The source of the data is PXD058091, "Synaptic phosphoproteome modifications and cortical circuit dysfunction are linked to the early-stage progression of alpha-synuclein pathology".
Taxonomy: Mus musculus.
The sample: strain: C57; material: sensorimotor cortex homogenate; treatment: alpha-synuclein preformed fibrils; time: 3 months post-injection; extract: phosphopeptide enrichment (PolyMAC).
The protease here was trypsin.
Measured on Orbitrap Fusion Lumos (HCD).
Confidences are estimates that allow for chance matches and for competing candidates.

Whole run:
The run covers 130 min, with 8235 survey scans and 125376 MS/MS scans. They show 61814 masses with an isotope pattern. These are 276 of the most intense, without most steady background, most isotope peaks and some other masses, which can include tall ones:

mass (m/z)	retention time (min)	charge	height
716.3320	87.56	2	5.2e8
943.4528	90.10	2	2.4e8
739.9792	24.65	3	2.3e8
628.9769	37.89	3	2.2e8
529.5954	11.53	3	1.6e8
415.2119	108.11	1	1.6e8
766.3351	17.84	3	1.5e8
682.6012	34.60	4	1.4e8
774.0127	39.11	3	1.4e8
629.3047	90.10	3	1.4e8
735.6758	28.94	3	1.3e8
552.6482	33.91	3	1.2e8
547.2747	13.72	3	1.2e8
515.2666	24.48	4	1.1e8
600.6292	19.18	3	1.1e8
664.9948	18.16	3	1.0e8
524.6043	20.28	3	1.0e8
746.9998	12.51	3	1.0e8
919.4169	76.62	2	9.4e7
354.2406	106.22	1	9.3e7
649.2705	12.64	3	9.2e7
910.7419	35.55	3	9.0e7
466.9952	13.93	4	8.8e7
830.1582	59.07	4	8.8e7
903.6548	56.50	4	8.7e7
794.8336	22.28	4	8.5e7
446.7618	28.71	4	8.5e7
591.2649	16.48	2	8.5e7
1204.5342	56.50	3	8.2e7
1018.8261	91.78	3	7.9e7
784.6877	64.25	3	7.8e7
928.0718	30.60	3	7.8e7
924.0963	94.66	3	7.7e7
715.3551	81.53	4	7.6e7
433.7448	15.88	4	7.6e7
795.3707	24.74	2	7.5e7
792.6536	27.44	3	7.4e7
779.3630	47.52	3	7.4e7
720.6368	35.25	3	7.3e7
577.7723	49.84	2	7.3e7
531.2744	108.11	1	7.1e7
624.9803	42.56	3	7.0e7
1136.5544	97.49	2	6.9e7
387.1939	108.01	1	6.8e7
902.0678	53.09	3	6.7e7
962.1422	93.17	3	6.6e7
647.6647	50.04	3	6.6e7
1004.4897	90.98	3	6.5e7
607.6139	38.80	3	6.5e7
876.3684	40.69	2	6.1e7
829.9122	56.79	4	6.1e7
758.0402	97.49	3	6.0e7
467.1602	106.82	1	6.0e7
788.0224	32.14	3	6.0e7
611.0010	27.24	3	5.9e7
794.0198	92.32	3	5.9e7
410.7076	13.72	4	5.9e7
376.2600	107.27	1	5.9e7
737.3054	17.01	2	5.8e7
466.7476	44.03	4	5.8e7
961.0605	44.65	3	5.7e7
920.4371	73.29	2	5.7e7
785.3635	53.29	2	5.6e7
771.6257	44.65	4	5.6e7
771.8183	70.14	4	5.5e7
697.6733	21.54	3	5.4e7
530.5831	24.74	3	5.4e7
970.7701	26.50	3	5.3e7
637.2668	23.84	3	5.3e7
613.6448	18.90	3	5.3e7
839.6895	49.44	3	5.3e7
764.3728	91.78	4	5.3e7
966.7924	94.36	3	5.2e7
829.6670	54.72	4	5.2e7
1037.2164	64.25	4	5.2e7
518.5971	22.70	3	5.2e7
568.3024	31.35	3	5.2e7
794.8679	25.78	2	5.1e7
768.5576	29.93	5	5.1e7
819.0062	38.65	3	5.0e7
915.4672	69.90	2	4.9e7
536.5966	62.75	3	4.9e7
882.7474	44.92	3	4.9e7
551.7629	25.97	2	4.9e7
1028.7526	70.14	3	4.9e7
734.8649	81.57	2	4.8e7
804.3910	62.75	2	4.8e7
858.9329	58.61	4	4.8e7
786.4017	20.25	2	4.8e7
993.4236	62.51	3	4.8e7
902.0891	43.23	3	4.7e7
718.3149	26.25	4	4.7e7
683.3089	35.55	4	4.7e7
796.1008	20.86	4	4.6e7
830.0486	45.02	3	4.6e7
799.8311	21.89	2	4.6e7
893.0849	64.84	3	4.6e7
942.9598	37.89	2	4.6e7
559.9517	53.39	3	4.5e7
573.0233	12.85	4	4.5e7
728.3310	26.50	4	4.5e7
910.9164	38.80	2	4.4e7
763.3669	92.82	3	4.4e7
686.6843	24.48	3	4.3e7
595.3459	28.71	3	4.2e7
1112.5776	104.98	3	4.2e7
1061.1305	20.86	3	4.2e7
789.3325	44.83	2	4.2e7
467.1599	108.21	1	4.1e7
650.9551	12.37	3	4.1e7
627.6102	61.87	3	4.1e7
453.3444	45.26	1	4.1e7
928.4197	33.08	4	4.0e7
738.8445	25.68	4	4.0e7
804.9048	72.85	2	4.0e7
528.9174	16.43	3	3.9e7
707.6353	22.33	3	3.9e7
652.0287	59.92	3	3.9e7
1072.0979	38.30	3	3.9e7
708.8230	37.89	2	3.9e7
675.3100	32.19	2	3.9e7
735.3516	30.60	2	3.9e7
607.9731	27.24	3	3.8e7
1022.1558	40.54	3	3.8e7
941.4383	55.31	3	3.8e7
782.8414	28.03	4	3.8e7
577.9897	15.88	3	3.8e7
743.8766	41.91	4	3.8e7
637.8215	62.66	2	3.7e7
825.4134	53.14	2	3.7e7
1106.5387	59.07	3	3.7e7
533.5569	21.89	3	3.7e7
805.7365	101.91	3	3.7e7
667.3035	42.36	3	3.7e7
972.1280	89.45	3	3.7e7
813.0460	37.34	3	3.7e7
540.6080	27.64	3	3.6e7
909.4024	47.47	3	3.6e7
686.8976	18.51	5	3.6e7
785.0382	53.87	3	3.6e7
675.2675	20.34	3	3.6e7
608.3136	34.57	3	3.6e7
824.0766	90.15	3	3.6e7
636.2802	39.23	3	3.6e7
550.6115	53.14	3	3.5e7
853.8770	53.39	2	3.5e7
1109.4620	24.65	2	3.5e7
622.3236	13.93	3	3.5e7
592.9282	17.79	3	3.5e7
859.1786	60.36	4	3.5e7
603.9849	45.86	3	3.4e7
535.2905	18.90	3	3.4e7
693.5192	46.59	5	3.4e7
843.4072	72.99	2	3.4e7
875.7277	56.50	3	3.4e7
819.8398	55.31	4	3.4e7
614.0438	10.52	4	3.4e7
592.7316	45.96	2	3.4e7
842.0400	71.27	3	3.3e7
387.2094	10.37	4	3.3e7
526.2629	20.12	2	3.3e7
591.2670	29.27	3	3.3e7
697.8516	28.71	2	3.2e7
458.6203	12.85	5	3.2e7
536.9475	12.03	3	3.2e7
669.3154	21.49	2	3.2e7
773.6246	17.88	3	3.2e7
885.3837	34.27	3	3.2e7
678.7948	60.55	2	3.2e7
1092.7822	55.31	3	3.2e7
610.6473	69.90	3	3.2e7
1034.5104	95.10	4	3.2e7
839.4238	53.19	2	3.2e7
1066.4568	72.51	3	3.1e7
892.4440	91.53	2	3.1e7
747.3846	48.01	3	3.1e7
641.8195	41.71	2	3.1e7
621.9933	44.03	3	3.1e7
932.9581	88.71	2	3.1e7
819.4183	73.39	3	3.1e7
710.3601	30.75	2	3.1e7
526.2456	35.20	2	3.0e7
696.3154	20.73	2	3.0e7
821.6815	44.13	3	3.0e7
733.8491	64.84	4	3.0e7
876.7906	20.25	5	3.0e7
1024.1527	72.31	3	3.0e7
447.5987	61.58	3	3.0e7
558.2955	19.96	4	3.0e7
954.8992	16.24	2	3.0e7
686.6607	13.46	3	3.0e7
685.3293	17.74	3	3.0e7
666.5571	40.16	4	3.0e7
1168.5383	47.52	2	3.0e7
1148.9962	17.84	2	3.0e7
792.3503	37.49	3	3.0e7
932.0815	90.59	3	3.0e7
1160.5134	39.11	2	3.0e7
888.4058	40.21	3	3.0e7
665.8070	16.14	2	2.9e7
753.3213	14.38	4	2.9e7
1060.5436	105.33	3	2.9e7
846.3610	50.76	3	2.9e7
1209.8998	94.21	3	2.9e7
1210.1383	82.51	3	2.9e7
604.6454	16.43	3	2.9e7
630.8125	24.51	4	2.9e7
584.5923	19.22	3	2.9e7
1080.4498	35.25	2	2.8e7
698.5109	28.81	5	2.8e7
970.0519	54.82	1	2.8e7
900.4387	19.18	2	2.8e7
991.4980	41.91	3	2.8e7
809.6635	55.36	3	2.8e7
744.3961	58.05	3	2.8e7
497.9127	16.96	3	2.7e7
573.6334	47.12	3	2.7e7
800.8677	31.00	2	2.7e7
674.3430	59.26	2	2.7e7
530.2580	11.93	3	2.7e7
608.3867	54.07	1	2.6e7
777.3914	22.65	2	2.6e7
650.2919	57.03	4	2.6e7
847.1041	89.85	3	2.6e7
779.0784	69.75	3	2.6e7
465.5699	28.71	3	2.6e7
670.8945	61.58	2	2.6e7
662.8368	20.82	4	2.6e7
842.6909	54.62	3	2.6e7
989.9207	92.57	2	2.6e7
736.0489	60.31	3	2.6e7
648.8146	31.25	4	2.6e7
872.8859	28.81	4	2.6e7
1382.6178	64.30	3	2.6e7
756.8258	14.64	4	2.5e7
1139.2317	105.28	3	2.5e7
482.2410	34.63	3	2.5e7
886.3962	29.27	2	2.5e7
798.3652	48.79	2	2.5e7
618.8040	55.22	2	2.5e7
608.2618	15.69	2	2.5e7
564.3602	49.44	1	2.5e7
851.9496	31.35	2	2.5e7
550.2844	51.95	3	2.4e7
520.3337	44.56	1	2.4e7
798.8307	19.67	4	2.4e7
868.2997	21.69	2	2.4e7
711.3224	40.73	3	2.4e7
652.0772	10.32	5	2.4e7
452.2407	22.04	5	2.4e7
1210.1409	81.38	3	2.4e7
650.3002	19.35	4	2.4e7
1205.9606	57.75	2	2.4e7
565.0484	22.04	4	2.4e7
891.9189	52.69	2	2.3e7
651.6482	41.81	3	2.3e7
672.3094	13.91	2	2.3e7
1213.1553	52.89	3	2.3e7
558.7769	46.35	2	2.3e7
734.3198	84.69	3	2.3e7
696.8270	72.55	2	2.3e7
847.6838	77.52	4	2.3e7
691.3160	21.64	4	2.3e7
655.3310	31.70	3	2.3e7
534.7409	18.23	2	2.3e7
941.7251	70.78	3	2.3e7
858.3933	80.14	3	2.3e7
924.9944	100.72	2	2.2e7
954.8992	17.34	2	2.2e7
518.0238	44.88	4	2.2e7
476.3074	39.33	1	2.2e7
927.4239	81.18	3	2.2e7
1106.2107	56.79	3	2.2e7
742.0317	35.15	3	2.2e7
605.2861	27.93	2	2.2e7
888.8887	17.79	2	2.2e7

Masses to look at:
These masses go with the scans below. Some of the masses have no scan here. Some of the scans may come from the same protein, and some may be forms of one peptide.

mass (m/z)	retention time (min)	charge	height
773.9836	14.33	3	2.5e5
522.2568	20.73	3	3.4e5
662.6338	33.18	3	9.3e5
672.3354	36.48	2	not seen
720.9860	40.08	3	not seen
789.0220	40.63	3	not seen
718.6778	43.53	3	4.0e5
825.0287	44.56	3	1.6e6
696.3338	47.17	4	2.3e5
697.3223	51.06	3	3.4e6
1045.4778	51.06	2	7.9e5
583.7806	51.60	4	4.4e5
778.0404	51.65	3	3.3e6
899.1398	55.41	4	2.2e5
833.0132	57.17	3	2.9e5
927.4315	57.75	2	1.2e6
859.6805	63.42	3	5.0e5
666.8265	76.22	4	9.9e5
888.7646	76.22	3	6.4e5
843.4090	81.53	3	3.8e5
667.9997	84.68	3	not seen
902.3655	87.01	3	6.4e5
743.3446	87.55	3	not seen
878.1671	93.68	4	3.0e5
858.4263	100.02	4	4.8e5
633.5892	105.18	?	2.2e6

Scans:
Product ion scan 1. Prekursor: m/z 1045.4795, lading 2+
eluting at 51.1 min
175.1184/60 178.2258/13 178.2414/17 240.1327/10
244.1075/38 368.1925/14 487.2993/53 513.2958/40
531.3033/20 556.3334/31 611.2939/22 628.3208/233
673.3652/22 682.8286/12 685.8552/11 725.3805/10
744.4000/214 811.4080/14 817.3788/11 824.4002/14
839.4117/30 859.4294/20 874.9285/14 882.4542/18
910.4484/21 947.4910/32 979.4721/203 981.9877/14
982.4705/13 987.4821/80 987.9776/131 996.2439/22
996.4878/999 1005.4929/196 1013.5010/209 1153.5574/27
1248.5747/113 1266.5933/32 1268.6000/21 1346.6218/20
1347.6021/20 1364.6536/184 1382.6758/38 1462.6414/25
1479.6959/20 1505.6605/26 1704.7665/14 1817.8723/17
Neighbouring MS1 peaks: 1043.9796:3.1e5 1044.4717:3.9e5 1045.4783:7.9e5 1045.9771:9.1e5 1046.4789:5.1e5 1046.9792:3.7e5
Annotation:
- 175.1184: y_1 +R
- 487.2993: y_4 +QAI
- 673.3652: y_6 +GE
- 744.4000: y_7 +A
- 859.4294: y_8 +D
- 1013.5010: y_10 +PG
- 1462.6414: y_14
- 244.1075: b_2 +GW
- 513.2958: b_4 +LR
- 628.3208: b_5 +D
- 725.3805: b_6 +P
- 839.4117: b_7 +N
- 910.4484: b_8 +A
- 1153.5574: y_12-H3PO4
- 1364.6536: y_14-H3PO4
- 682.8286: y_14-H3PO4++
- 1479.6959: y_15-H3PO4
- 874.9285: y_17-H3PO4++
- 611.2939: b_5-NH3
- 979.4721: b_9-H3PO4
- 1248.5747: b_12-H3PO4
- 1505.6605: b_15-H3PO4
- 817.3788: b_16-H3PO4++
- 1704.7665: b_17-H3PO4
- 1817.8723: b_18-H3PO4
- 882.4542: a_8
- 996.4878: parent-H3PO4++
Proposed peptides:
* GWLRDPNAS(+79.97)PGDAGEQAIR	99%
From: Vinculin (Vcl, Q64727)

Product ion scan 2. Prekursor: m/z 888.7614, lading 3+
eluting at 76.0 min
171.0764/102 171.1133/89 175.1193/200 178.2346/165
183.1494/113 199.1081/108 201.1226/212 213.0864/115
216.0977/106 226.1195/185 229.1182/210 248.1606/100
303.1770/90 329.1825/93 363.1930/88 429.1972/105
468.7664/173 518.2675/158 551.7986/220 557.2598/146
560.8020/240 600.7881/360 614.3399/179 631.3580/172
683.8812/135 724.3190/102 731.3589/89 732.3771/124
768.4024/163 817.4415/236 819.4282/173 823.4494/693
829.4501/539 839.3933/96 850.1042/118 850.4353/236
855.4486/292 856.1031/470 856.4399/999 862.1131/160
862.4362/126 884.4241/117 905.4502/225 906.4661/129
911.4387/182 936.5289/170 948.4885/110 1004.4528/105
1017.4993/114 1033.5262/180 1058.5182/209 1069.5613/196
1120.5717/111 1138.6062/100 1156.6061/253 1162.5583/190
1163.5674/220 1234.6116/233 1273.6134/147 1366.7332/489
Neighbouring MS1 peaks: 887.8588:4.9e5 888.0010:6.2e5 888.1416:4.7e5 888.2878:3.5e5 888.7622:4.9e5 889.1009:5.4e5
Annotation:
- 175.1193: y_1 +R
- 303.1770: y_3 +AG
- 518.2675: y_6 +AGS
- 631.3580: y_7 +L
- 768.4024: y_8 +H
- 855.4486: y_9 +S
- 1069.5613: y_11 +TL
- 1156.6061: y_12 +S
- 1366.7332: y_14 +PI
- 683.8812: y_14++
- 614.3399: b_6
- 1138.6062: y_12-H2O
- 936.5289: b_9-H3PO4
- 468.7664: b_9-H3PO4++
- 600.7881: b_11-H3PO4++
- 856.4399: b_16-H3PO4++
- 856.1031: parent-H3PO4+++
- 216.0977: internal AGS
- 329.1825: internal LAGS
Proposed peptides:
* FPAAARPRS(+79.97)PS(+79.97)PISTLSHLAGSAGR	90%
From: Metabotropic glutamate receptor 5 (Grm5, Q3UVX5)

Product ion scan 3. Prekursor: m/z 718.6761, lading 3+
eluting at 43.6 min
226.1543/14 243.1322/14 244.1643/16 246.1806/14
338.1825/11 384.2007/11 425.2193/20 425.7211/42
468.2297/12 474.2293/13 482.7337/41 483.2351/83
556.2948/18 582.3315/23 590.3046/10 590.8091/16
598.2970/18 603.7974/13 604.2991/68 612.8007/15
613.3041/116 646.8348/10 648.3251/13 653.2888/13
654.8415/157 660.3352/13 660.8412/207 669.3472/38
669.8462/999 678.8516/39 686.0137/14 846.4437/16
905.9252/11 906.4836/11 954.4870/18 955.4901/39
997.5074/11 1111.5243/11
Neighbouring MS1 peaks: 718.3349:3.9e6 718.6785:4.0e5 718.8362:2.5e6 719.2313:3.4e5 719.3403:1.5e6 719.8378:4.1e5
Annotation:
- 246.1806: y_2 +VK
- 1111.5243: y_9
- 846.4437: b_8-H3PO4
- 905.9252: b_16-H3PO4++
- 686.0137: parent-H3PO4+++
Proposed peptides:
* S(+79.97)PSRPLPEVTDEYKNDVK	45%
* SPS(+79.97)RPLPEVTDEYKNDVK	10%
The doubt is over which residue is modified.
From: Lupus La protein homolog (Ssb, P32067), if the peptide is right

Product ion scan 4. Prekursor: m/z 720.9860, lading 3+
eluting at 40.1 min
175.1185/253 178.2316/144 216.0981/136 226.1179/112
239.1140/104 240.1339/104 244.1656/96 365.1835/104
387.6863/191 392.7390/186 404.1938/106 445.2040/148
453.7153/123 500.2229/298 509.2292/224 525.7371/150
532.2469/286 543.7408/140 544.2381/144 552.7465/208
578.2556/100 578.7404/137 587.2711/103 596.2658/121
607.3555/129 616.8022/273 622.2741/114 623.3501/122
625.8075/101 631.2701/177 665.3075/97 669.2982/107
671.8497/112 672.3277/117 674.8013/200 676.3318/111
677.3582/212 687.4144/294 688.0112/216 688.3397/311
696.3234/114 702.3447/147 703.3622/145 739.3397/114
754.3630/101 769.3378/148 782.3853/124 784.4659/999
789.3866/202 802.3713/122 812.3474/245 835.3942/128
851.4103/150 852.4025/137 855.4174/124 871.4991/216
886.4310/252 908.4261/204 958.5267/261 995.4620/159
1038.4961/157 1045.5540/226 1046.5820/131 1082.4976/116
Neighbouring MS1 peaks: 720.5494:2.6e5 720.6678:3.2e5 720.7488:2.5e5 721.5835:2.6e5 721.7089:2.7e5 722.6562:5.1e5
Annotation:
- 175.1185: y_1 +R
- 404.1938: y_4 +GGD
- 532.2469: y_6 +GA
- 702.3447: y_8 +GL
- 789.3866: y_9 +S
- 886.4310: y_10 +P
- 674.8013: y_14++
- 812.3474: b_9
- 625.8075: y_14-H3PO4++
- 754.3630: y_17-H3PO4++
- 365.1835: b_4-H2O
Proposed peptides:
* LGDPDGAGEPPST(+79.97)PSGLGAGGDR with an M+1 precursor	65%
* LGDPDGAGEPPS(+79.97)TPSGLGAGGDR with an M+1 precursor	25%
The doubt is over which residue is modified.
From: Dystrophia myotonica WD repeat-containing protein (Dmwd, Q08274)

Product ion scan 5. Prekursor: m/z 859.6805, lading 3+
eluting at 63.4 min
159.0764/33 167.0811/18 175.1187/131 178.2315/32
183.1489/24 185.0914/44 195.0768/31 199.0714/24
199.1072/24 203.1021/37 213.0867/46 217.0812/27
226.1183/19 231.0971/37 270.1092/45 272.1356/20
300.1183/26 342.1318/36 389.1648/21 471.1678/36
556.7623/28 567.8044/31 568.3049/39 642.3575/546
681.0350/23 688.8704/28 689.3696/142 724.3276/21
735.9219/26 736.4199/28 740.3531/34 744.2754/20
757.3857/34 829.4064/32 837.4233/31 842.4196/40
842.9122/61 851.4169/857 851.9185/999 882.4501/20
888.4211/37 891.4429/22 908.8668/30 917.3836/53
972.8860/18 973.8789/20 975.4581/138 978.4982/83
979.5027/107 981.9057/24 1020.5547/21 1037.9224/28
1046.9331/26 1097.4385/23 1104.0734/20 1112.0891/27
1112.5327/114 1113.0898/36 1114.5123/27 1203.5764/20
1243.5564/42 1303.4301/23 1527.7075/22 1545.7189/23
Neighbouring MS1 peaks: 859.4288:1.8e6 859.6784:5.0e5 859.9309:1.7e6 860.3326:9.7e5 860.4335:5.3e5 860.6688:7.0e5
Annotation:
- 175.1187: y_1 +R
- 642.3575: y_5
- 757.3857: y_6 +D
- 888.4211: y_7 +M
- 975.4581: y_8 +S
- 556.7623: y_9++ +H
- 1243.5564: y_10 +M
- 159.0764: b_2 +AS
- 389.1648: b_4 +ET
- 740.3531: y_6-NH3
- 270.1092: b_3-H2O
- 744.2754: b_7-NH3
- 471.1678: internal HSMD
Proposed peptides:
* ASETEENGS(+79.97)DSFMHSMDPQLER	55%
* ASETEENGSDS(+79.97)FMHSMDPQLER	35%
The doubt is over which residue is modified.
From: Dynamin-1 (Dnm1, P39053)

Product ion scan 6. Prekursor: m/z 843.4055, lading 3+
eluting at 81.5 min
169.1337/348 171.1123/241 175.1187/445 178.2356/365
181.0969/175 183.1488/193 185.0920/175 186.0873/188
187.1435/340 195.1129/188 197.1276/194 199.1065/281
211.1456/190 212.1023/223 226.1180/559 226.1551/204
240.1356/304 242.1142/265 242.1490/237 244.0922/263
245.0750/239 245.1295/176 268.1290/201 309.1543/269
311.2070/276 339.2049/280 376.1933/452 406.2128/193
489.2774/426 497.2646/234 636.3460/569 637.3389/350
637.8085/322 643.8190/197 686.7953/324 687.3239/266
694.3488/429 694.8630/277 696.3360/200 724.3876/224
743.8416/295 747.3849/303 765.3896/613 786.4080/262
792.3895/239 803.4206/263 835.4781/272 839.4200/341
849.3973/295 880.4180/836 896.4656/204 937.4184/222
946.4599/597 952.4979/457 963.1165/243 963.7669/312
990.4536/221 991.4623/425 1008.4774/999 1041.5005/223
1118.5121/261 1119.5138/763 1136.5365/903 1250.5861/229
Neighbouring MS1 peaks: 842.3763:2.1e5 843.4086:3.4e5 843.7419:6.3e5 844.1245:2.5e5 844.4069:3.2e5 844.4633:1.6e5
Annotation:
- 175.1187: y_1 +R
- 376.1933: y_3 +NS
- 489.2774: y_4 +L
- 636.3460: y_5 +F
- 765.3896: y_6 +E
- 880.4180: y_7 +D
- 1008.4774: y_8 +Q
- 1136.5365: y_9 +Q
- 171.1123: b_2 +GL
- 747.3849: y_6-H2O
- 990.4536: y_8-H2O
- 1118.5121: y_9-H2O
- 1119.5138: y_9-NH3
- 240.1356: b_3-H3PO4
- 339.2049: b_4-H3PO4
- 839.4200: b_8-H3PO4
- 952.4979: b_9-H3PO4
- 242.1490: internal LQ
- 244.0922: internal QD
- 245.0750: internal DE
Proposed peptides:
* GLS(+79.97)VEKQDLQTLQQDEFLNSR	99%
From: Aftiphilin (Aftph, Q80WT5)

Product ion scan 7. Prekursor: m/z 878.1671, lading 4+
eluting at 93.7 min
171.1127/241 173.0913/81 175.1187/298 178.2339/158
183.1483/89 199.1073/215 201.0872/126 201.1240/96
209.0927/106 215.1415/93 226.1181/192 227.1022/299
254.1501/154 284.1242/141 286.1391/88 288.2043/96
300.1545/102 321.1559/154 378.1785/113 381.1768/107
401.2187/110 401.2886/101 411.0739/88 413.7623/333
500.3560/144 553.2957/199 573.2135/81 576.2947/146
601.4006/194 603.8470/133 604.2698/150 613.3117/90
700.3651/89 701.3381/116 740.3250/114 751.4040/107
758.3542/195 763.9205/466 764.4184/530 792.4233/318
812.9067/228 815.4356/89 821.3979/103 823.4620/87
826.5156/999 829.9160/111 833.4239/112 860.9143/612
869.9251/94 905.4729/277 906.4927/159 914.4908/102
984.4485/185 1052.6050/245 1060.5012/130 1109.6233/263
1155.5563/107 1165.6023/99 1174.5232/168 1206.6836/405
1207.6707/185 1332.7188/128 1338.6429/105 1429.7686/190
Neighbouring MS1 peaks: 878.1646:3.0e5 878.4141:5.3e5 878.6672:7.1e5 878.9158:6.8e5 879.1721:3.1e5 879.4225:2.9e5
Annotation:
- 175.1187: y_1 +R
- 288.2043: y_2 +L
- 401.2886: y_3 +L
- 500.3560: y_4 +V
- 601.4006: y_5 +T
- 826.5156: y_7 +PQ
- 413.7623: y_7++
- 1052.6050: y_9 +PE
- 1109.6233: y_10 +G
- 1206.6836: y_11 +P
- 603.8470: y_11++
- 812.9067: y_15++
- 171.1127: b_2 +GL
- 300.1545: b_3 +E
- 553.2957: b_6 +PGV
- 700.3651: b_7 +F
- 914.4908: b_9 +TL
- 1332.7188: y_13-H3PO4
- 1429.7686: y_14-H3PO4
- 763.9205: y_15-H3PO4++
- 792.4233: y_16-H3PO4++
- 905.4729: y_18-H3PO4++
- 173.0913: internal AE-CO
- 199.1073: internal EP-CO
- 201.0872: internal AE
- 201.1240: internal TV
- 209.0927: internal EP-H2O
- 226.1181: internal PQ
- 227.1022: internal EP
- 254.1501: internal PGV
- 284.1242: internal EPG
- 381.1768: internal PEGP
- 401.2187: internal PGVF
- 764.4184: y_15-H3PO4++ 13C
Proposed peptides:
* GLEPGVFTLAEEDDEPEGPPGS(+79.97)PGPEPQTVLLR	99%
From: Anoctamin-8 (Ano8, Q6PB70)

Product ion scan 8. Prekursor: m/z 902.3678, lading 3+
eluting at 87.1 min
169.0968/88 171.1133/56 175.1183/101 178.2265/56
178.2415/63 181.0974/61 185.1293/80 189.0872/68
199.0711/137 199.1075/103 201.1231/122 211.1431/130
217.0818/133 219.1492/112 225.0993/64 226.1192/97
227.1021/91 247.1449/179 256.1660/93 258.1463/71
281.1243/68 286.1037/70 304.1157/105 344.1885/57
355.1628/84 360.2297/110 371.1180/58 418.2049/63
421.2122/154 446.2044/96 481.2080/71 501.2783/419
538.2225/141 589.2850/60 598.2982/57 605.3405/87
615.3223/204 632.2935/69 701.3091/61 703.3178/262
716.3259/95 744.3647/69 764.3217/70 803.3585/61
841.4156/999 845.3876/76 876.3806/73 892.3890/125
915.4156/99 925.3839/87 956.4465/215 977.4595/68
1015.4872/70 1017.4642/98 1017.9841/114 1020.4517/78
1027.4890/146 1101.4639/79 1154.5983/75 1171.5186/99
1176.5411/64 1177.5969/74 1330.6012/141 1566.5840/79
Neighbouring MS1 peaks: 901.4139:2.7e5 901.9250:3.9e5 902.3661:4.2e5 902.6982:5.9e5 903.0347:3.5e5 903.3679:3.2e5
Annotation:
- 175.1183: y_1 +R
- 501.2783: y_5
- 615.3223: y_6 +N
- 744.3647: y_7 +E
- 841.4156: y_8 +P
- 421.2122: y_8++
- 956.4465: y_9 +D
- 1027.4890: y_10 +A
- 355.1628: b_4
- 598.2982: y_6-NH3
- 481.2080: b_6-H2O
- 446.2044: internal PGSGF
Proposed peptides:
* (+42.01)-ASPGSGFWSFGS(+79.97)EDGSADPENPGTAR	25%
* (+42.01)-ASPGSGFWS(+79.97)FGSEDGSADPENPGTAR	25%
* (+42.01)-ASPGS(+79.97)GFWSFGSEDGSADPENPGTAR	20%
* (+42.01)-AS(+79.97)PGSGFWSFGSEDGSADPENPGTAR	10%
The doubt is over which residue is modified.
From: Glutamate decarboxylase 2 (Gad2, P48320), if the peptide is right

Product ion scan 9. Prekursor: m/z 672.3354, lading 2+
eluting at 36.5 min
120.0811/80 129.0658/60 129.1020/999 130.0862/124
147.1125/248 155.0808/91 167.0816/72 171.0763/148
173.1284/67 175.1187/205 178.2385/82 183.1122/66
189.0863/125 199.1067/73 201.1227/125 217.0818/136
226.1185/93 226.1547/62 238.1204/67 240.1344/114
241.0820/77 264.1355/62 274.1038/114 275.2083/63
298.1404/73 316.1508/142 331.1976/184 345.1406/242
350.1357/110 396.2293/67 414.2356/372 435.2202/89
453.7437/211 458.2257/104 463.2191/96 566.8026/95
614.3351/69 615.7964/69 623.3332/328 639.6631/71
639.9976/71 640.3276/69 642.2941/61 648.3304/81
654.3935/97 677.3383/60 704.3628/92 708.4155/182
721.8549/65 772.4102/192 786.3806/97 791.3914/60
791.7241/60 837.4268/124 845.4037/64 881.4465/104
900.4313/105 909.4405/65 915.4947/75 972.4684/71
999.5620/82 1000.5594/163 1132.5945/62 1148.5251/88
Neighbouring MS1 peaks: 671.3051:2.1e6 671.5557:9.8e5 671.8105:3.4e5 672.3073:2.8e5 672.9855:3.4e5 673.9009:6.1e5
Annotation:
- 147.1125: y_1 +K
- 331.1976: y_3 +PS
- 881.4465: y_7
- 615.7964: y_10++ +SDF
- 201.1227: b_2 +IS
- 316.1508: b_3 +D
- 463.2191: b_4 +F
- 704.3628: b_6 +LQ
- 129.1020: y_1-H2O
- 130.0862: y_1-NH3
- 414.2356: y_4-H3PO4
- 1132.5945: y_10-H3PO4
- 566.8026: y_10-H3PO4++
- 183.1122: b_2-H2O
- 298.1404: b_3-H2O
- 915.4947: b_8-H3PO4
- 173.1284: a_2
- 350.1357: internal SDF
- 120.0811: Imm-F
Proposed peptides:
* ISDFLQKT(+79.97)PSK	99%
From: TBC1 domain family member 9B (Tbc1d9b, Q5SVR0)

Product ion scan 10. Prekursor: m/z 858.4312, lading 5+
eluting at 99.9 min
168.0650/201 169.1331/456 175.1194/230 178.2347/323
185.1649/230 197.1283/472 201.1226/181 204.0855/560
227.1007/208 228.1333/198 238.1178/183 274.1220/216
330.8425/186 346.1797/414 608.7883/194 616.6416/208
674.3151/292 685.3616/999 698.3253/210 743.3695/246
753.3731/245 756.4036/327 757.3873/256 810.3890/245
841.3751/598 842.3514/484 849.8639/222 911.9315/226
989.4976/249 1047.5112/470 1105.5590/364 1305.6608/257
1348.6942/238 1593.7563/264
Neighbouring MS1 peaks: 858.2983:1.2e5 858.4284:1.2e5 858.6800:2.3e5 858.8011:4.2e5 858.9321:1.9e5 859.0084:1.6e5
Annotation: nothing assigned
Proposed peptides: not identified

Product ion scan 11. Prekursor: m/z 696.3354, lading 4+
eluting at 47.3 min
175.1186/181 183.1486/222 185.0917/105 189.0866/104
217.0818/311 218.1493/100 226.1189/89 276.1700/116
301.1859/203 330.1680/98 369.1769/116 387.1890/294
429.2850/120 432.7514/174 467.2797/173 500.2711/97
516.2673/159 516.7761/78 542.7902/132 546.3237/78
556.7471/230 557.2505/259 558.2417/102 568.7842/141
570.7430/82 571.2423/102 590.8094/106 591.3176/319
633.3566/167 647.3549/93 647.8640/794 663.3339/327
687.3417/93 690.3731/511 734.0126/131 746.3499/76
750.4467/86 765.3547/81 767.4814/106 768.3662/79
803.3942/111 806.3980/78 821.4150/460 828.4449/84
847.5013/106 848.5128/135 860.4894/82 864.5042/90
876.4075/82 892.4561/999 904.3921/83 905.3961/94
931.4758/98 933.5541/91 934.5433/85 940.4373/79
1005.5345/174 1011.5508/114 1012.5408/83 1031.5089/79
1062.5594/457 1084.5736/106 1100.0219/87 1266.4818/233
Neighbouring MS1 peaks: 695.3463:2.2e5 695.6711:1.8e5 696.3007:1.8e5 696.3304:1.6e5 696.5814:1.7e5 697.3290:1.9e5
Annotation:
- 301.1859: y_3 +PGK
- 429.2850: y_4 +K
- 767.4814: y_7 +PIQ
- 1031.5089: y_9 +PS(+79.97)
- 516.2673: y_9++
- 276.1700: b_2 +KF
- 876.4075: b_17++
- 750.4467: y_7-NH3
- 933.5541: y_9-H3PO4
- 467.2797: y_9-H3PO4++
- 768.3662: y_15-H3PO4++
- 1100.0219: y_22-H3PO4++
Proposed peptides:
* KFPIPGHSGDLGDGEEDPS(+79.97)PIQKPGK	90%
From: MKIAA4223 protein (Grip1, Q5DTG7)
Probable second peptide in the scan: SEIGIAMGSGTAVAK/2 at m/z 696.36, with b_2 217.0818, y_2 218.1493, b_3 330.1680, b_4 387.1890, b_5 500.2711, y_6 546.3237, y_7 633.3566, y_8 690.3731, y_9 821.4150, y_10 892.4561, y_11 1005.5345, y_12 1062.5594

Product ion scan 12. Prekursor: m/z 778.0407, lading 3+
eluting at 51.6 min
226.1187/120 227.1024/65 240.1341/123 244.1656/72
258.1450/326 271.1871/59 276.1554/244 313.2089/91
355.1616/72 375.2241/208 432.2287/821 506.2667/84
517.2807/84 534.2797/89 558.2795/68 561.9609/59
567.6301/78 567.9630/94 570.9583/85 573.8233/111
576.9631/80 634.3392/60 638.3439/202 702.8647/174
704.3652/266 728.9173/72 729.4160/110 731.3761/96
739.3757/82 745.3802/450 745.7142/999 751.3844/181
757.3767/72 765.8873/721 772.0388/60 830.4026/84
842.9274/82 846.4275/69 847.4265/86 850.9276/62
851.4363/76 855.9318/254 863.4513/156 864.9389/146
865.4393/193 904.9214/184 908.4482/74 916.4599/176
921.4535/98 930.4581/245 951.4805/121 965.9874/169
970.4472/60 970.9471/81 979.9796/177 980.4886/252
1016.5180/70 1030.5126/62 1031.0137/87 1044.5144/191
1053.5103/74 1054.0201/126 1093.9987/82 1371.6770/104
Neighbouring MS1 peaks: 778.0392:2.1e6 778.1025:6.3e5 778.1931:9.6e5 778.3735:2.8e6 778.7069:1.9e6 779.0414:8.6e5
Annotation:
- 276.1554: y_2 +EK
- 375.2241: y_3 +V
- 506.2667: y_4 +M
- 704.3652: y_6 +PT
- 313.2089: b_2 +RR
- 863.4513: b_8
- 432.2287: b_8++
- 517.2807: b_10++ +GL
- 573.8233: b_11++ +L
- 638.3439: b_12++ +E
- 702.8647: b_13++ +E
- 731.3761: b_14++ +G
- 258.1450: y_2-H2O
- 830.4026: y_8-H3PO4
- 1371.6770: y_13-H3PO4
- 634.3392: b_6-NH3
- 846.4275: b_8-NH3
- 765.8873: b_15-H3PO4++
- 864.9389: b_17-H3PO4++
- 904.9214: b_17-H2O++
- 930.4581: b_18-H3PO4++
- 970.4472: b_18-H2O++
- 1044.5144: b_20-H3PO4++
- 745.3802: parent-H3PO4+++
- 772.0388: parent-H2O+++
- 745.7142: parent-H3PO4+++ 13C
- 865.4393: b_17-H3PO4++ 13C
- 970.9471: b_18-H2O++ 13C
Proposed peptides:
* RRPGPSPDGLLEEGS(+79.97)PTMVEK	99%
From: Anoctamin-8 (Ano8, Q6PB70)

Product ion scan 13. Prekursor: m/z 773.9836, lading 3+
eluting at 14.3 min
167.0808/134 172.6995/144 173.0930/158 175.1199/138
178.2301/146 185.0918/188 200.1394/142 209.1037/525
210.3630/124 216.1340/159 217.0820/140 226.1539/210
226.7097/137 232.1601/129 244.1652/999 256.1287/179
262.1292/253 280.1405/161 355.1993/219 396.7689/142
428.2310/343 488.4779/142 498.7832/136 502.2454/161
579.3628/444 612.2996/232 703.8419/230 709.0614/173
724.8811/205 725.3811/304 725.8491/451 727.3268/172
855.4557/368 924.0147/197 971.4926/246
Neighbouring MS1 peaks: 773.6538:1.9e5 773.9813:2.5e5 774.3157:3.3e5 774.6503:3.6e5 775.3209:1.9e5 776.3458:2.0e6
Annotation: nothing assigned
Proposed peptides: no confident match

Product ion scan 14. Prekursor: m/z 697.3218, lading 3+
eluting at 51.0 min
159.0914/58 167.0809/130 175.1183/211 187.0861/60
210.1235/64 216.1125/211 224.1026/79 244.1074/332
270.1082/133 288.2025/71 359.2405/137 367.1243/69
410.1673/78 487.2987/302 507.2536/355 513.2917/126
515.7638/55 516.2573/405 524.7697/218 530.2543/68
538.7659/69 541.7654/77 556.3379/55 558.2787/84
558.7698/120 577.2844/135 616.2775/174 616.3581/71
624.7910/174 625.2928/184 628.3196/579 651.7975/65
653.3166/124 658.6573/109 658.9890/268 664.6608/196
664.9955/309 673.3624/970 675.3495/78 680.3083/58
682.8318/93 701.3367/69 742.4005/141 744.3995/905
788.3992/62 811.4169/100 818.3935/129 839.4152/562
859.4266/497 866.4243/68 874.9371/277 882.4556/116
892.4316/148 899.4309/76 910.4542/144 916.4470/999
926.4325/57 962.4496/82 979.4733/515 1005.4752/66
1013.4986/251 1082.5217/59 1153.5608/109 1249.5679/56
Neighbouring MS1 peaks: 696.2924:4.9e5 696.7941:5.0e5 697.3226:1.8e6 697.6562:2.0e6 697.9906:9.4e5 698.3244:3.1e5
The same neutral mass as scan 1, in a different charge state and at about the same time. Shared peaks include that scan's b_7, b_8, y_1, y_4, y_6, y_7, y_8 and y_10.
Annotation:
- 175.1183: y_1 +R
- 288.2025: y_2 +I
- 359.2405: y_3 +A
- 487.2987: y_4 +Q
- 673.3624: y_6 +GE
- 744.3995: y_7 +A
- 859.4266: y_8 +D
- 916.4470: y_9 +G
- 1013.4986: y_10 +P
- 507.2536: y_10++
- 244.1074: b_2 +GW
- 513.2917: b_4 +LR
- 628.3196: b_5 +D
- 839.4152: b_7 +PN
- 910.4542: b_8 +A
- 1082.5217: y_11-H3PO4
- 541.7654: y_11-H3PO4++
- 1153.5608: y_12-H3PO4
- 577.2844: y_12-H3PO4++
- 682.8318: y_14-H3PO4++
- 818.3935: y_16-H3PO4++
- 874.9371: y_17-H3PO4++
- 979.4733: b_9-H3PO4
- 538.7659: b_10-H3PO4++
- 624.7910: b_12-H3PO4++
- 216.1125: a_2
- 811.4169: a_7
- 882.4556: a_8
- 664.6608: parent-H3PO4+++
- 270.1082: internal PGD
- 159.0914: Imm-W
- 625.2928: b_12-H3PO4++ 13C
- 664.9955: parent-H3PO4+++ 13C
Proposed peptides:
* GWLRDPNAS(+79.97)PGDAGEQAIR	99%
From: Vinculin (Vcl, Q64727)

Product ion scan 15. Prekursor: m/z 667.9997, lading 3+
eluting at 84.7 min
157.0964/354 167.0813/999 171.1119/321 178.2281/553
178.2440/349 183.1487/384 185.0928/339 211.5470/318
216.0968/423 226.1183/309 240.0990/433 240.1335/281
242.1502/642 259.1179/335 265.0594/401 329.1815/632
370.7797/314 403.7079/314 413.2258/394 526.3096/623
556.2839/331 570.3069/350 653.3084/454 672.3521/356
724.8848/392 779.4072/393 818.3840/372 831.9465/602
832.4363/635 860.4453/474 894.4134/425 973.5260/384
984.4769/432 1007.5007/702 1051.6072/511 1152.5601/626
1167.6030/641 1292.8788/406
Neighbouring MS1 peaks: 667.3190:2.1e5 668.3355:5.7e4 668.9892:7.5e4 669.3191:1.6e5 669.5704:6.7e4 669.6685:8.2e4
Annotation:
- 653.3084: y_5
- 1152.5601: y_9
- 242.1502: b_2 +LQ
- 329.1815: b_3 +S
- 724.8848: b_12++
- 831.9465: y_14-H3PO4++
Proposed peptides:
* LQSQLLS(+79.97)IEKEVDEYK	60%
* LQSQLLSIEKEVDEY(+79.97)K	15%
* LQS(+79.97)QLLSIEKEVDEYK	15%
The doubt is over which residue is modified.
From: Dynamin-1 (Dnm1, P39053)

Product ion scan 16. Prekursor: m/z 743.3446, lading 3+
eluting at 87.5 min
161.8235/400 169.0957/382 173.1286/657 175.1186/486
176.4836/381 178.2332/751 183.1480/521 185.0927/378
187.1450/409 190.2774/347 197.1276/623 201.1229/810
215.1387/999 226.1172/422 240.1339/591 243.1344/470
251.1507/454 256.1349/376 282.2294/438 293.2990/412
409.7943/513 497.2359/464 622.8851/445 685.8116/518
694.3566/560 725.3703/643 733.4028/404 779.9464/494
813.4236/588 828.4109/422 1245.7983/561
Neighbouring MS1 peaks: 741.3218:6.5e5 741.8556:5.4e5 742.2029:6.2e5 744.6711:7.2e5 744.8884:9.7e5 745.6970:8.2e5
Annotation: nothing assigned
Proposed peptides: not identified

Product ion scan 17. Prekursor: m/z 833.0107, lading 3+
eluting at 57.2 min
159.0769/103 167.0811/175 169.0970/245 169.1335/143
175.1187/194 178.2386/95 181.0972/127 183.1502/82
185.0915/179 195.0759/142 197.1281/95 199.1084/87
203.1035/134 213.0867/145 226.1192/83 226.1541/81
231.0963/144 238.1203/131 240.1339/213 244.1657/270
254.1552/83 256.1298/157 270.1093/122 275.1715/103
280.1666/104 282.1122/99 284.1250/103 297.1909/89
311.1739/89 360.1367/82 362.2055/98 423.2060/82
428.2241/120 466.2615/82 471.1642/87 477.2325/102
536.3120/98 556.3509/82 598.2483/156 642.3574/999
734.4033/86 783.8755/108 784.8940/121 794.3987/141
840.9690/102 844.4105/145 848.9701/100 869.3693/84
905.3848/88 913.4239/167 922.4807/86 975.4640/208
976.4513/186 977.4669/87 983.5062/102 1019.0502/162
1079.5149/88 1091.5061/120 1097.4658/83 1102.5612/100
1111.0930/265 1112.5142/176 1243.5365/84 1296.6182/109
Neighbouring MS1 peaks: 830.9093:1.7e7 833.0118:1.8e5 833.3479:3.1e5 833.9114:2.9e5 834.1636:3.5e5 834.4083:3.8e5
Annotation:
- 175.1187: y_1 +R
- 642.3574: y_5
- 975.4640: y_8 +SMD
- 1112.5142: y_9 +H
- 1243.5365: y_10 +M
- 159.0769: b_2 +AS
- 270.1093: b_3-H2O
- 471.1642: internal HSMD
Proposed peptides:
* ASETEENGSDSFMHSMDPQLER	90%
From: Dynamin-1 (Dnm1, P39053)

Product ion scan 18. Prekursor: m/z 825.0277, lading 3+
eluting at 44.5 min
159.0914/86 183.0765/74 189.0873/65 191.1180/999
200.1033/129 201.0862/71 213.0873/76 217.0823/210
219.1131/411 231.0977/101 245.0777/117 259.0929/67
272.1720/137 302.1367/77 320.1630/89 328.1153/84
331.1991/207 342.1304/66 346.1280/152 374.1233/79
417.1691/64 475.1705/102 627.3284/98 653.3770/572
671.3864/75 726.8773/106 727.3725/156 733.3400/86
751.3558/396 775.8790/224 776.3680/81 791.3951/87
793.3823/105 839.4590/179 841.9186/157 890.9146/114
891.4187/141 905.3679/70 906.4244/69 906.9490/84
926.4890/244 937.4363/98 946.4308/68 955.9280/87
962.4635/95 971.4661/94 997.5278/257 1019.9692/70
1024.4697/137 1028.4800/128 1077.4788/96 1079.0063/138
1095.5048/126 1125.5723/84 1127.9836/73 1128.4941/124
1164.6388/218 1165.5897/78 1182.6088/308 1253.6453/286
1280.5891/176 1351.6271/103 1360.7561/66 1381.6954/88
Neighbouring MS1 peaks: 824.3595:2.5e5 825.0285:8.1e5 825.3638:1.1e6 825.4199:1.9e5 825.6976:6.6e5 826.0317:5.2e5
Annotation:
- 331.1991: y_3 +PSK
- 751.3558: y_6 +PRS(+79.97)
- 937.4363: y_7 +W
- 1024.4697: y_8 +S
- 1095.5048: y_9 +A
- 1280.5891: y_11 +GQ
- 1351.6271: y_12 +A
- 890.9146: y_16++
- 1077.4788: y_19++ +DEE
- 1127.9836: y_20++ +T
- 219.1131: b_2 +AF
- 320.1630: b_3 +T
- 653.3770: y_6-H3PO4
- 733.3400: y_6-H2O
- 839.4590: y_7-H3PO4
- 926.4890: y_8-H3PO4
- 997.5278: y_9-H3PO4
- 1182.6088: y_11-H3PO4
- 1253.6453: y_12-H3PO4
- 627.3284: y_12-H3PO4++
- 726.8773: y_14-H3PO4++
- 791.3951: y_15-H3PO4++
- 841.9186: y_16-H3PO4++
- 946.4308: y_17-H2O++
- 1028.4800: y_19-H3PO4++
- 1079.0063: y_20-H3PO4++
- 905.3679: b_8-H2O
- 191.1180: a_2
- 189.0873: internal TD-CO
- 200.1033: internal AQ
- 213.0873: internal ET-H2O
- 217.0823: internal TD
- 231.0977: internal ET
- 245.0777: internal DE
- 259.0929: internal EE
- 302.1367: internal TEA
- 328.1153: internal TDE-H2O
- 346.1280: internal TDE
- 374.1233: internal DEE
- 475.1705: internal TDEE
- 159.0914: Imm-W
- 727.3725: y_14-H3PO4++ 13C
- 891.4187: y_16++ 13C
- 1128.4941: y_20++ 13C
Proposed peptides:
* AFTDEETEAQAGQASWPRS(+79.97)PSK	95%
From: Dystrophia myotonica WD repeat-containing protein (Dmwd, Q08274)

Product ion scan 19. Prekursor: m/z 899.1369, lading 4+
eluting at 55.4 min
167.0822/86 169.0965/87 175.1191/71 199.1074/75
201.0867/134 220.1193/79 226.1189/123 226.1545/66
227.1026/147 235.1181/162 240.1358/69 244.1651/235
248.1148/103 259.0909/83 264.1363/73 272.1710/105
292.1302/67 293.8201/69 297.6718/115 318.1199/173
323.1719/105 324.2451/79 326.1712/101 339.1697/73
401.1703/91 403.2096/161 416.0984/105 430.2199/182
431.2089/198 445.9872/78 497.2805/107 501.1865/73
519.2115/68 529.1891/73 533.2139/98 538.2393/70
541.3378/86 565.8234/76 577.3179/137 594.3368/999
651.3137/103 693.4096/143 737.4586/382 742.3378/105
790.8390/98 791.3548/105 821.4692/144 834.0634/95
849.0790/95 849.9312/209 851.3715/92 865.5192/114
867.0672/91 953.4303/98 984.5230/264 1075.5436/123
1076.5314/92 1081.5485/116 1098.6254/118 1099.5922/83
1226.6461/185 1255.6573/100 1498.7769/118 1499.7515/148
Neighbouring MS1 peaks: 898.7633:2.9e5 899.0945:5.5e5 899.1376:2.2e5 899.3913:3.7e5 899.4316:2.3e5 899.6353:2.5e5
Annotation:
- 244.1651: y_2 +PK
- 541.3378: y_5 +SPL
- 737.4586: y_7 +PV
- 865.5192: y_9 +GA
- 1255.6573: y_13
- 201.0867: b_2 +AE
- 401.1703: b_4 +EA
- 226.1545: y_2-H2O
Proposed peptides:
* AEEAAS(+79.97)ASADGDPSGEEEEPEVTSSDTGAPVSPLPK	25%
* AEEAASAS(+79.97)ADGDPSGEEEEPEVTSSDTGAPVSPLPK	20%
* AEEAASASADGDPS(+79.97)GEEEEPEVTSSDTGAPVSPLPK	10%
The doubt is over which residue is modified.
From: Dystrophia myotonica WD repeat-containing protein (Dmwd, Q08274), if the peptide is right

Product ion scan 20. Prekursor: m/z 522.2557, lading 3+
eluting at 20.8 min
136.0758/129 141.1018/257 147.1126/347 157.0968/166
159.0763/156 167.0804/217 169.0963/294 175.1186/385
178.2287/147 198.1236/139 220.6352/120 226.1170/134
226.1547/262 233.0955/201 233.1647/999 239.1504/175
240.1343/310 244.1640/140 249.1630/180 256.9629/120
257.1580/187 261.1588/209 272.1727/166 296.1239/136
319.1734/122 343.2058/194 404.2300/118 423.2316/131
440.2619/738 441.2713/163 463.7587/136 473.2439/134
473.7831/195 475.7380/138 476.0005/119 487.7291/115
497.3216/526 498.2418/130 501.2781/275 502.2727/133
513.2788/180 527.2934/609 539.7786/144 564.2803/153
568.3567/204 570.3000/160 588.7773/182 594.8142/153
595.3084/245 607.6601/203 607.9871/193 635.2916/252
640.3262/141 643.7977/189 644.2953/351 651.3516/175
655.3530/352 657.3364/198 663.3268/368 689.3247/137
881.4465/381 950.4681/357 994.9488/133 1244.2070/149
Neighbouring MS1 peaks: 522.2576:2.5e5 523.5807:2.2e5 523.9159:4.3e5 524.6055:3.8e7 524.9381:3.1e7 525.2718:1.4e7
Annotation:
- 175.1186: y_1 +R
- 343.2058: y_3 +PA
- 440.2619: y_4 +P
- 220.6352: y_4++
- 527.2934: y_5 +S
- 655.3530: y_6 +Q
- 881.4465: y_8 +PE
- 588.7773: y_10++ +KS(+79.97)
- 261.1588: b_2 +FL
- 423.2316: y_4-NH3
- 319.1734: y_6-H2O++
- 950.4681: y_9-H3PO4
- 475.7380: y_9-H3PO4++
- 539.7786: y_10-H3PO4++
- 643.7977: y_11-H2O++
- 644.2953: y_11-NH3++
- 233.1647: a_2
Proposed peptides:
* FLQKS(+79.97)PEQSPPAR	99%
From: Lysosomal cholesterol signaling protein (Gpr155, A2AWR3)

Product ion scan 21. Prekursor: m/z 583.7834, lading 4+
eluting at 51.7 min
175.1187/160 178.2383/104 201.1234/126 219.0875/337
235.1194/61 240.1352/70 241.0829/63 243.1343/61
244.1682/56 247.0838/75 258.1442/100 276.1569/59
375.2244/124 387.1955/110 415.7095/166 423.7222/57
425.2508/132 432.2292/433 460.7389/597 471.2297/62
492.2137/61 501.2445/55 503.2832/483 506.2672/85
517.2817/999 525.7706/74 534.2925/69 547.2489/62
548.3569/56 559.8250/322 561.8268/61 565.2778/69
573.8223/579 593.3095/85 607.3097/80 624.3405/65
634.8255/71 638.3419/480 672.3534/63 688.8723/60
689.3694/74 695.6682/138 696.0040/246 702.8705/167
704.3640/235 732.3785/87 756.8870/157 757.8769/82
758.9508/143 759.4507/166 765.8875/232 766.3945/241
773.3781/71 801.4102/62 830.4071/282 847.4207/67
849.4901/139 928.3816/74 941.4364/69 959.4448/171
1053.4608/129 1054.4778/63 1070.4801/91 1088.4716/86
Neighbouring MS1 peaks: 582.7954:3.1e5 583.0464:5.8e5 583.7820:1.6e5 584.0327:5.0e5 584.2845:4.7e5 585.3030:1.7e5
Same neutral mass as scan 12, at another charge and at about the same time. The peaks in common include that scan's b_10++, b_11++, b_12++, b_13++, y_2, y_3, y_4 and y_6.
Annotation:
- 276.1569: y_2 +EK
- 375.2244: y_3 +V
- 506.2672: y_4 +M
- 607.3097: y_5 +T
- 704.3640: y_6 +P
- 928.3816: y_8 +GS(+79.97)
- 432.2292: b_8++
- 460.7389: b_9++ +G
- 517.2817: b_10++ +L
- 573.8223: b_11++ +L
- 638.3419: b_12++ +E
- 702.8705: b_13++ +E
- 258.1442: y_2-H2O
- 773.3781: y_7-H3PO4
- 387.1955: y_7-H3PO4++
- 830.4071: y_8-H3PO4
- 415.7095: y_8-H3PO4++
- 959.4448: y_9-H3PO4
- 1088.4716: y_10-H3PO4
- 423.7222: b_8-NH3++
- 765.8875: b_15-H3PO4++
- 243.1343: internal LE
- 766.3945: b_15-H3PO4++ 13C
Proposed peptides:
* RRPGPSPDGLLEEGS(+79.97)PTMVEK	99%
From: Anoctamin-8 (Ano8, Q6PB70)

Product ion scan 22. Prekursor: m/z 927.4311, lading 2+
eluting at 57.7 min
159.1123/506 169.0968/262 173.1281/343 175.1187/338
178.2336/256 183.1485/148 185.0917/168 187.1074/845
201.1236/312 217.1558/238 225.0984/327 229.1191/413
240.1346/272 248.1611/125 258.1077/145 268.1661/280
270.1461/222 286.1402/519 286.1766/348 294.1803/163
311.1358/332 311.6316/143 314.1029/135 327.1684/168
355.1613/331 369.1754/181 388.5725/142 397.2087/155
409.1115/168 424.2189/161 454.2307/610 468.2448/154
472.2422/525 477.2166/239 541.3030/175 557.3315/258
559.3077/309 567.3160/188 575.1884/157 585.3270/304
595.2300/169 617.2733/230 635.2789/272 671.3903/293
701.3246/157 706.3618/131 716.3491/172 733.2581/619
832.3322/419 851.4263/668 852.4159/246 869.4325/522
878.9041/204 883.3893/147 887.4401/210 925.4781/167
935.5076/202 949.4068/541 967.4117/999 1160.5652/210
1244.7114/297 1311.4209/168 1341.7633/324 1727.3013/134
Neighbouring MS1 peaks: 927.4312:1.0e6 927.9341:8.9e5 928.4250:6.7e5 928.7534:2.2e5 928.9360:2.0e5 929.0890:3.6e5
Annotation:
- 217.1558: y_2 +VV
- 559.3077: y_6
- 967.4117: y_10
- 187.1074: b_2 +SV
- 286.1766: b_3 +V
- 472.2422: b_5 +EG
- 585.3270: b_6 +I
- 887.4401: b_9 +SSQ
- 541.3030: y_6-H2O
- 949.4068: y_10-H2O
- 169.0968: b_2-H2O
- 268.1661: b_3-H2O
- 397.2087: b_4-H2O
- 454.2307: b_5-H2O
- 567.3160: b_6-H2O
- 869.4325: b_9-H2O
- 159.1123: a_2
- 557.3315: a_6
- 286.1402: internal VEG
- 409.1115: internal PGSS(+79.97)
Proposed peptides:
* SVVEGISSQPGSS(+79.97)PSGTVV	65%
* SVVEGISSQPGS(+79.97)SPSGTVV	15%
The doubt is over which residue is modified.
From: Dystrophia myotonica WD repeat-containing protein (Dmwd, Q08274)

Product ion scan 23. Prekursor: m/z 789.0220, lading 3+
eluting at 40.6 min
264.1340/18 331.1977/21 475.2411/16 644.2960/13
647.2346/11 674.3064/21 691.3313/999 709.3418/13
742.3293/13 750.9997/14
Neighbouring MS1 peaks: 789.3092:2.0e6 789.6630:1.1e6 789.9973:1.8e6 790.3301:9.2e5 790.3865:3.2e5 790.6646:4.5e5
Annotation: nothing assigned
Proposed peptides: no reliable match

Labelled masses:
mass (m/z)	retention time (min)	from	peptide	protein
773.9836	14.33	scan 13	unassigned	-
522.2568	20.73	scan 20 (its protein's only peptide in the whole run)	FLQKS(+79.97)PEQSPPAR	Gpr155 (rests on one peptide)
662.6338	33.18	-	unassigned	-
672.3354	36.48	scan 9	ISDFLQKT(+79.97)PSK	Tbc1d9b
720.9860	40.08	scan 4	LGDPDGAGEPPST(+79.97)PSGLGAGGDR with an M+1 precursor (site uncertain)	Dmwd
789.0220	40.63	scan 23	unassigned	-
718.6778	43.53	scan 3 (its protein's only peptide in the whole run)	S(+79.97)PSRPLPEVTDEYKNDVK (only a guess)	Ssb, if the peptide is right (rests on one peptide)
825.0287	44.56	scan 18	AFTDEETEAQAGQASWPRS(+79.97)PSK	Dmwd
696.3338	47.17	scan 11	KFPIPGHSGDLGDGEEDPS(+79.97)PIQKPGK	Grip1
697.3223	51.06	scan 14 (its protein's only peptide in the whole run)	GWLRDPNAS(+79.97)PGDAGEQAIR	Vcl (rests on one peptide)
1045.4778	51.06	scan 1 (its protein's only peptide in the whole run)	GWLRDPNAS(+79.97)PGDAGEQAIR	Vcl (rests on one peptide)
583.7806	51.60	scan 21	RRPGPSPDGLLEEGS(+79.97)PTMVEK	Ano8
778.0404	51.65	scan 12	RRPGPSPDGLLEEGS(+79.97)PTMVEK	Ano8
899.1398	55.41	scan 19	AEEAAS(+79.97)ASADGDPSGEEEEPEVTSSDTGAPVSPLPK (only a guess)	Dmwd, if the peptide is right
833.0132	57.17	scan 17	ASETEENGSDSFMHSMDPQLER	Dnm1
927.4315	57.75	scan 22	SVVEGISSQPGSS(+79.97)PSGTVV (site uncertain)	Dmwd
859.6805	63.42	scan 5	ASETEENGS(+79.97)DSFMHSMDPQLER (site uncertain)	Dnm1
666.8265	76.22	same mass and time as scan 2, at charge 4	FPAAARPRS(+79.97)PS(+79.97)PISTLSHLAGSAGR	Grm5
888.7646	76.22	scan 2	FPAAARPRS(+79.97)PS(+79.97)PISTLSHLAGSAGR	Grm5
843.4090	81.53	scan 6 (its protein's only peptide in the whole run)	GLS(+79.97)VEKQDLQTLQQDEFLNSR	Aftph (rests on one peptide)
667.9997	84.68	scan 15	LQSQLLS(+79.97)IEKEVDEYK (site uncertain)	Dnm1
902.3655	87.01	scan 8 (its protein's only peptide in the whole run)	(+42.01)-ASPGSGFWSFGS(+79.97)EDGSADPENPGTAR (only a guess)	Gad2, if the peptide is right (rests on one peptide)
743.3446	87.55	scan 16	unassigned	-
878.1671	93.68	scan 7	GLEPGVFTLAEEDDEPEGPPGS(+79.97)PGPEPQTVLLR	Ano8
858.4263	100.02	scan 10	unassigned	-
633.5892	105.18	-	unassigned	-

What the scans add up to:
- Scans 4, 18 and 22: 3 peptides of Dystrophia myotonica WD repeat-containing protein (Dmwd, Q08274). These scans cover residues 100-122 and 625-665 of its 665 residues. Scan 19 may belong here too.
- Scans 5, 15 and 17: 2 peptides of Dynamin-1 (Dnm1, P39053). These scans cover residues 300-315 and 636-657 of its 867 residues.
- Scans 7, 12 and 21: 2 peptides of Anoctamin-8 (Ano8, Q6PB70). These scans cover residues 623-676 of its 1060 residues.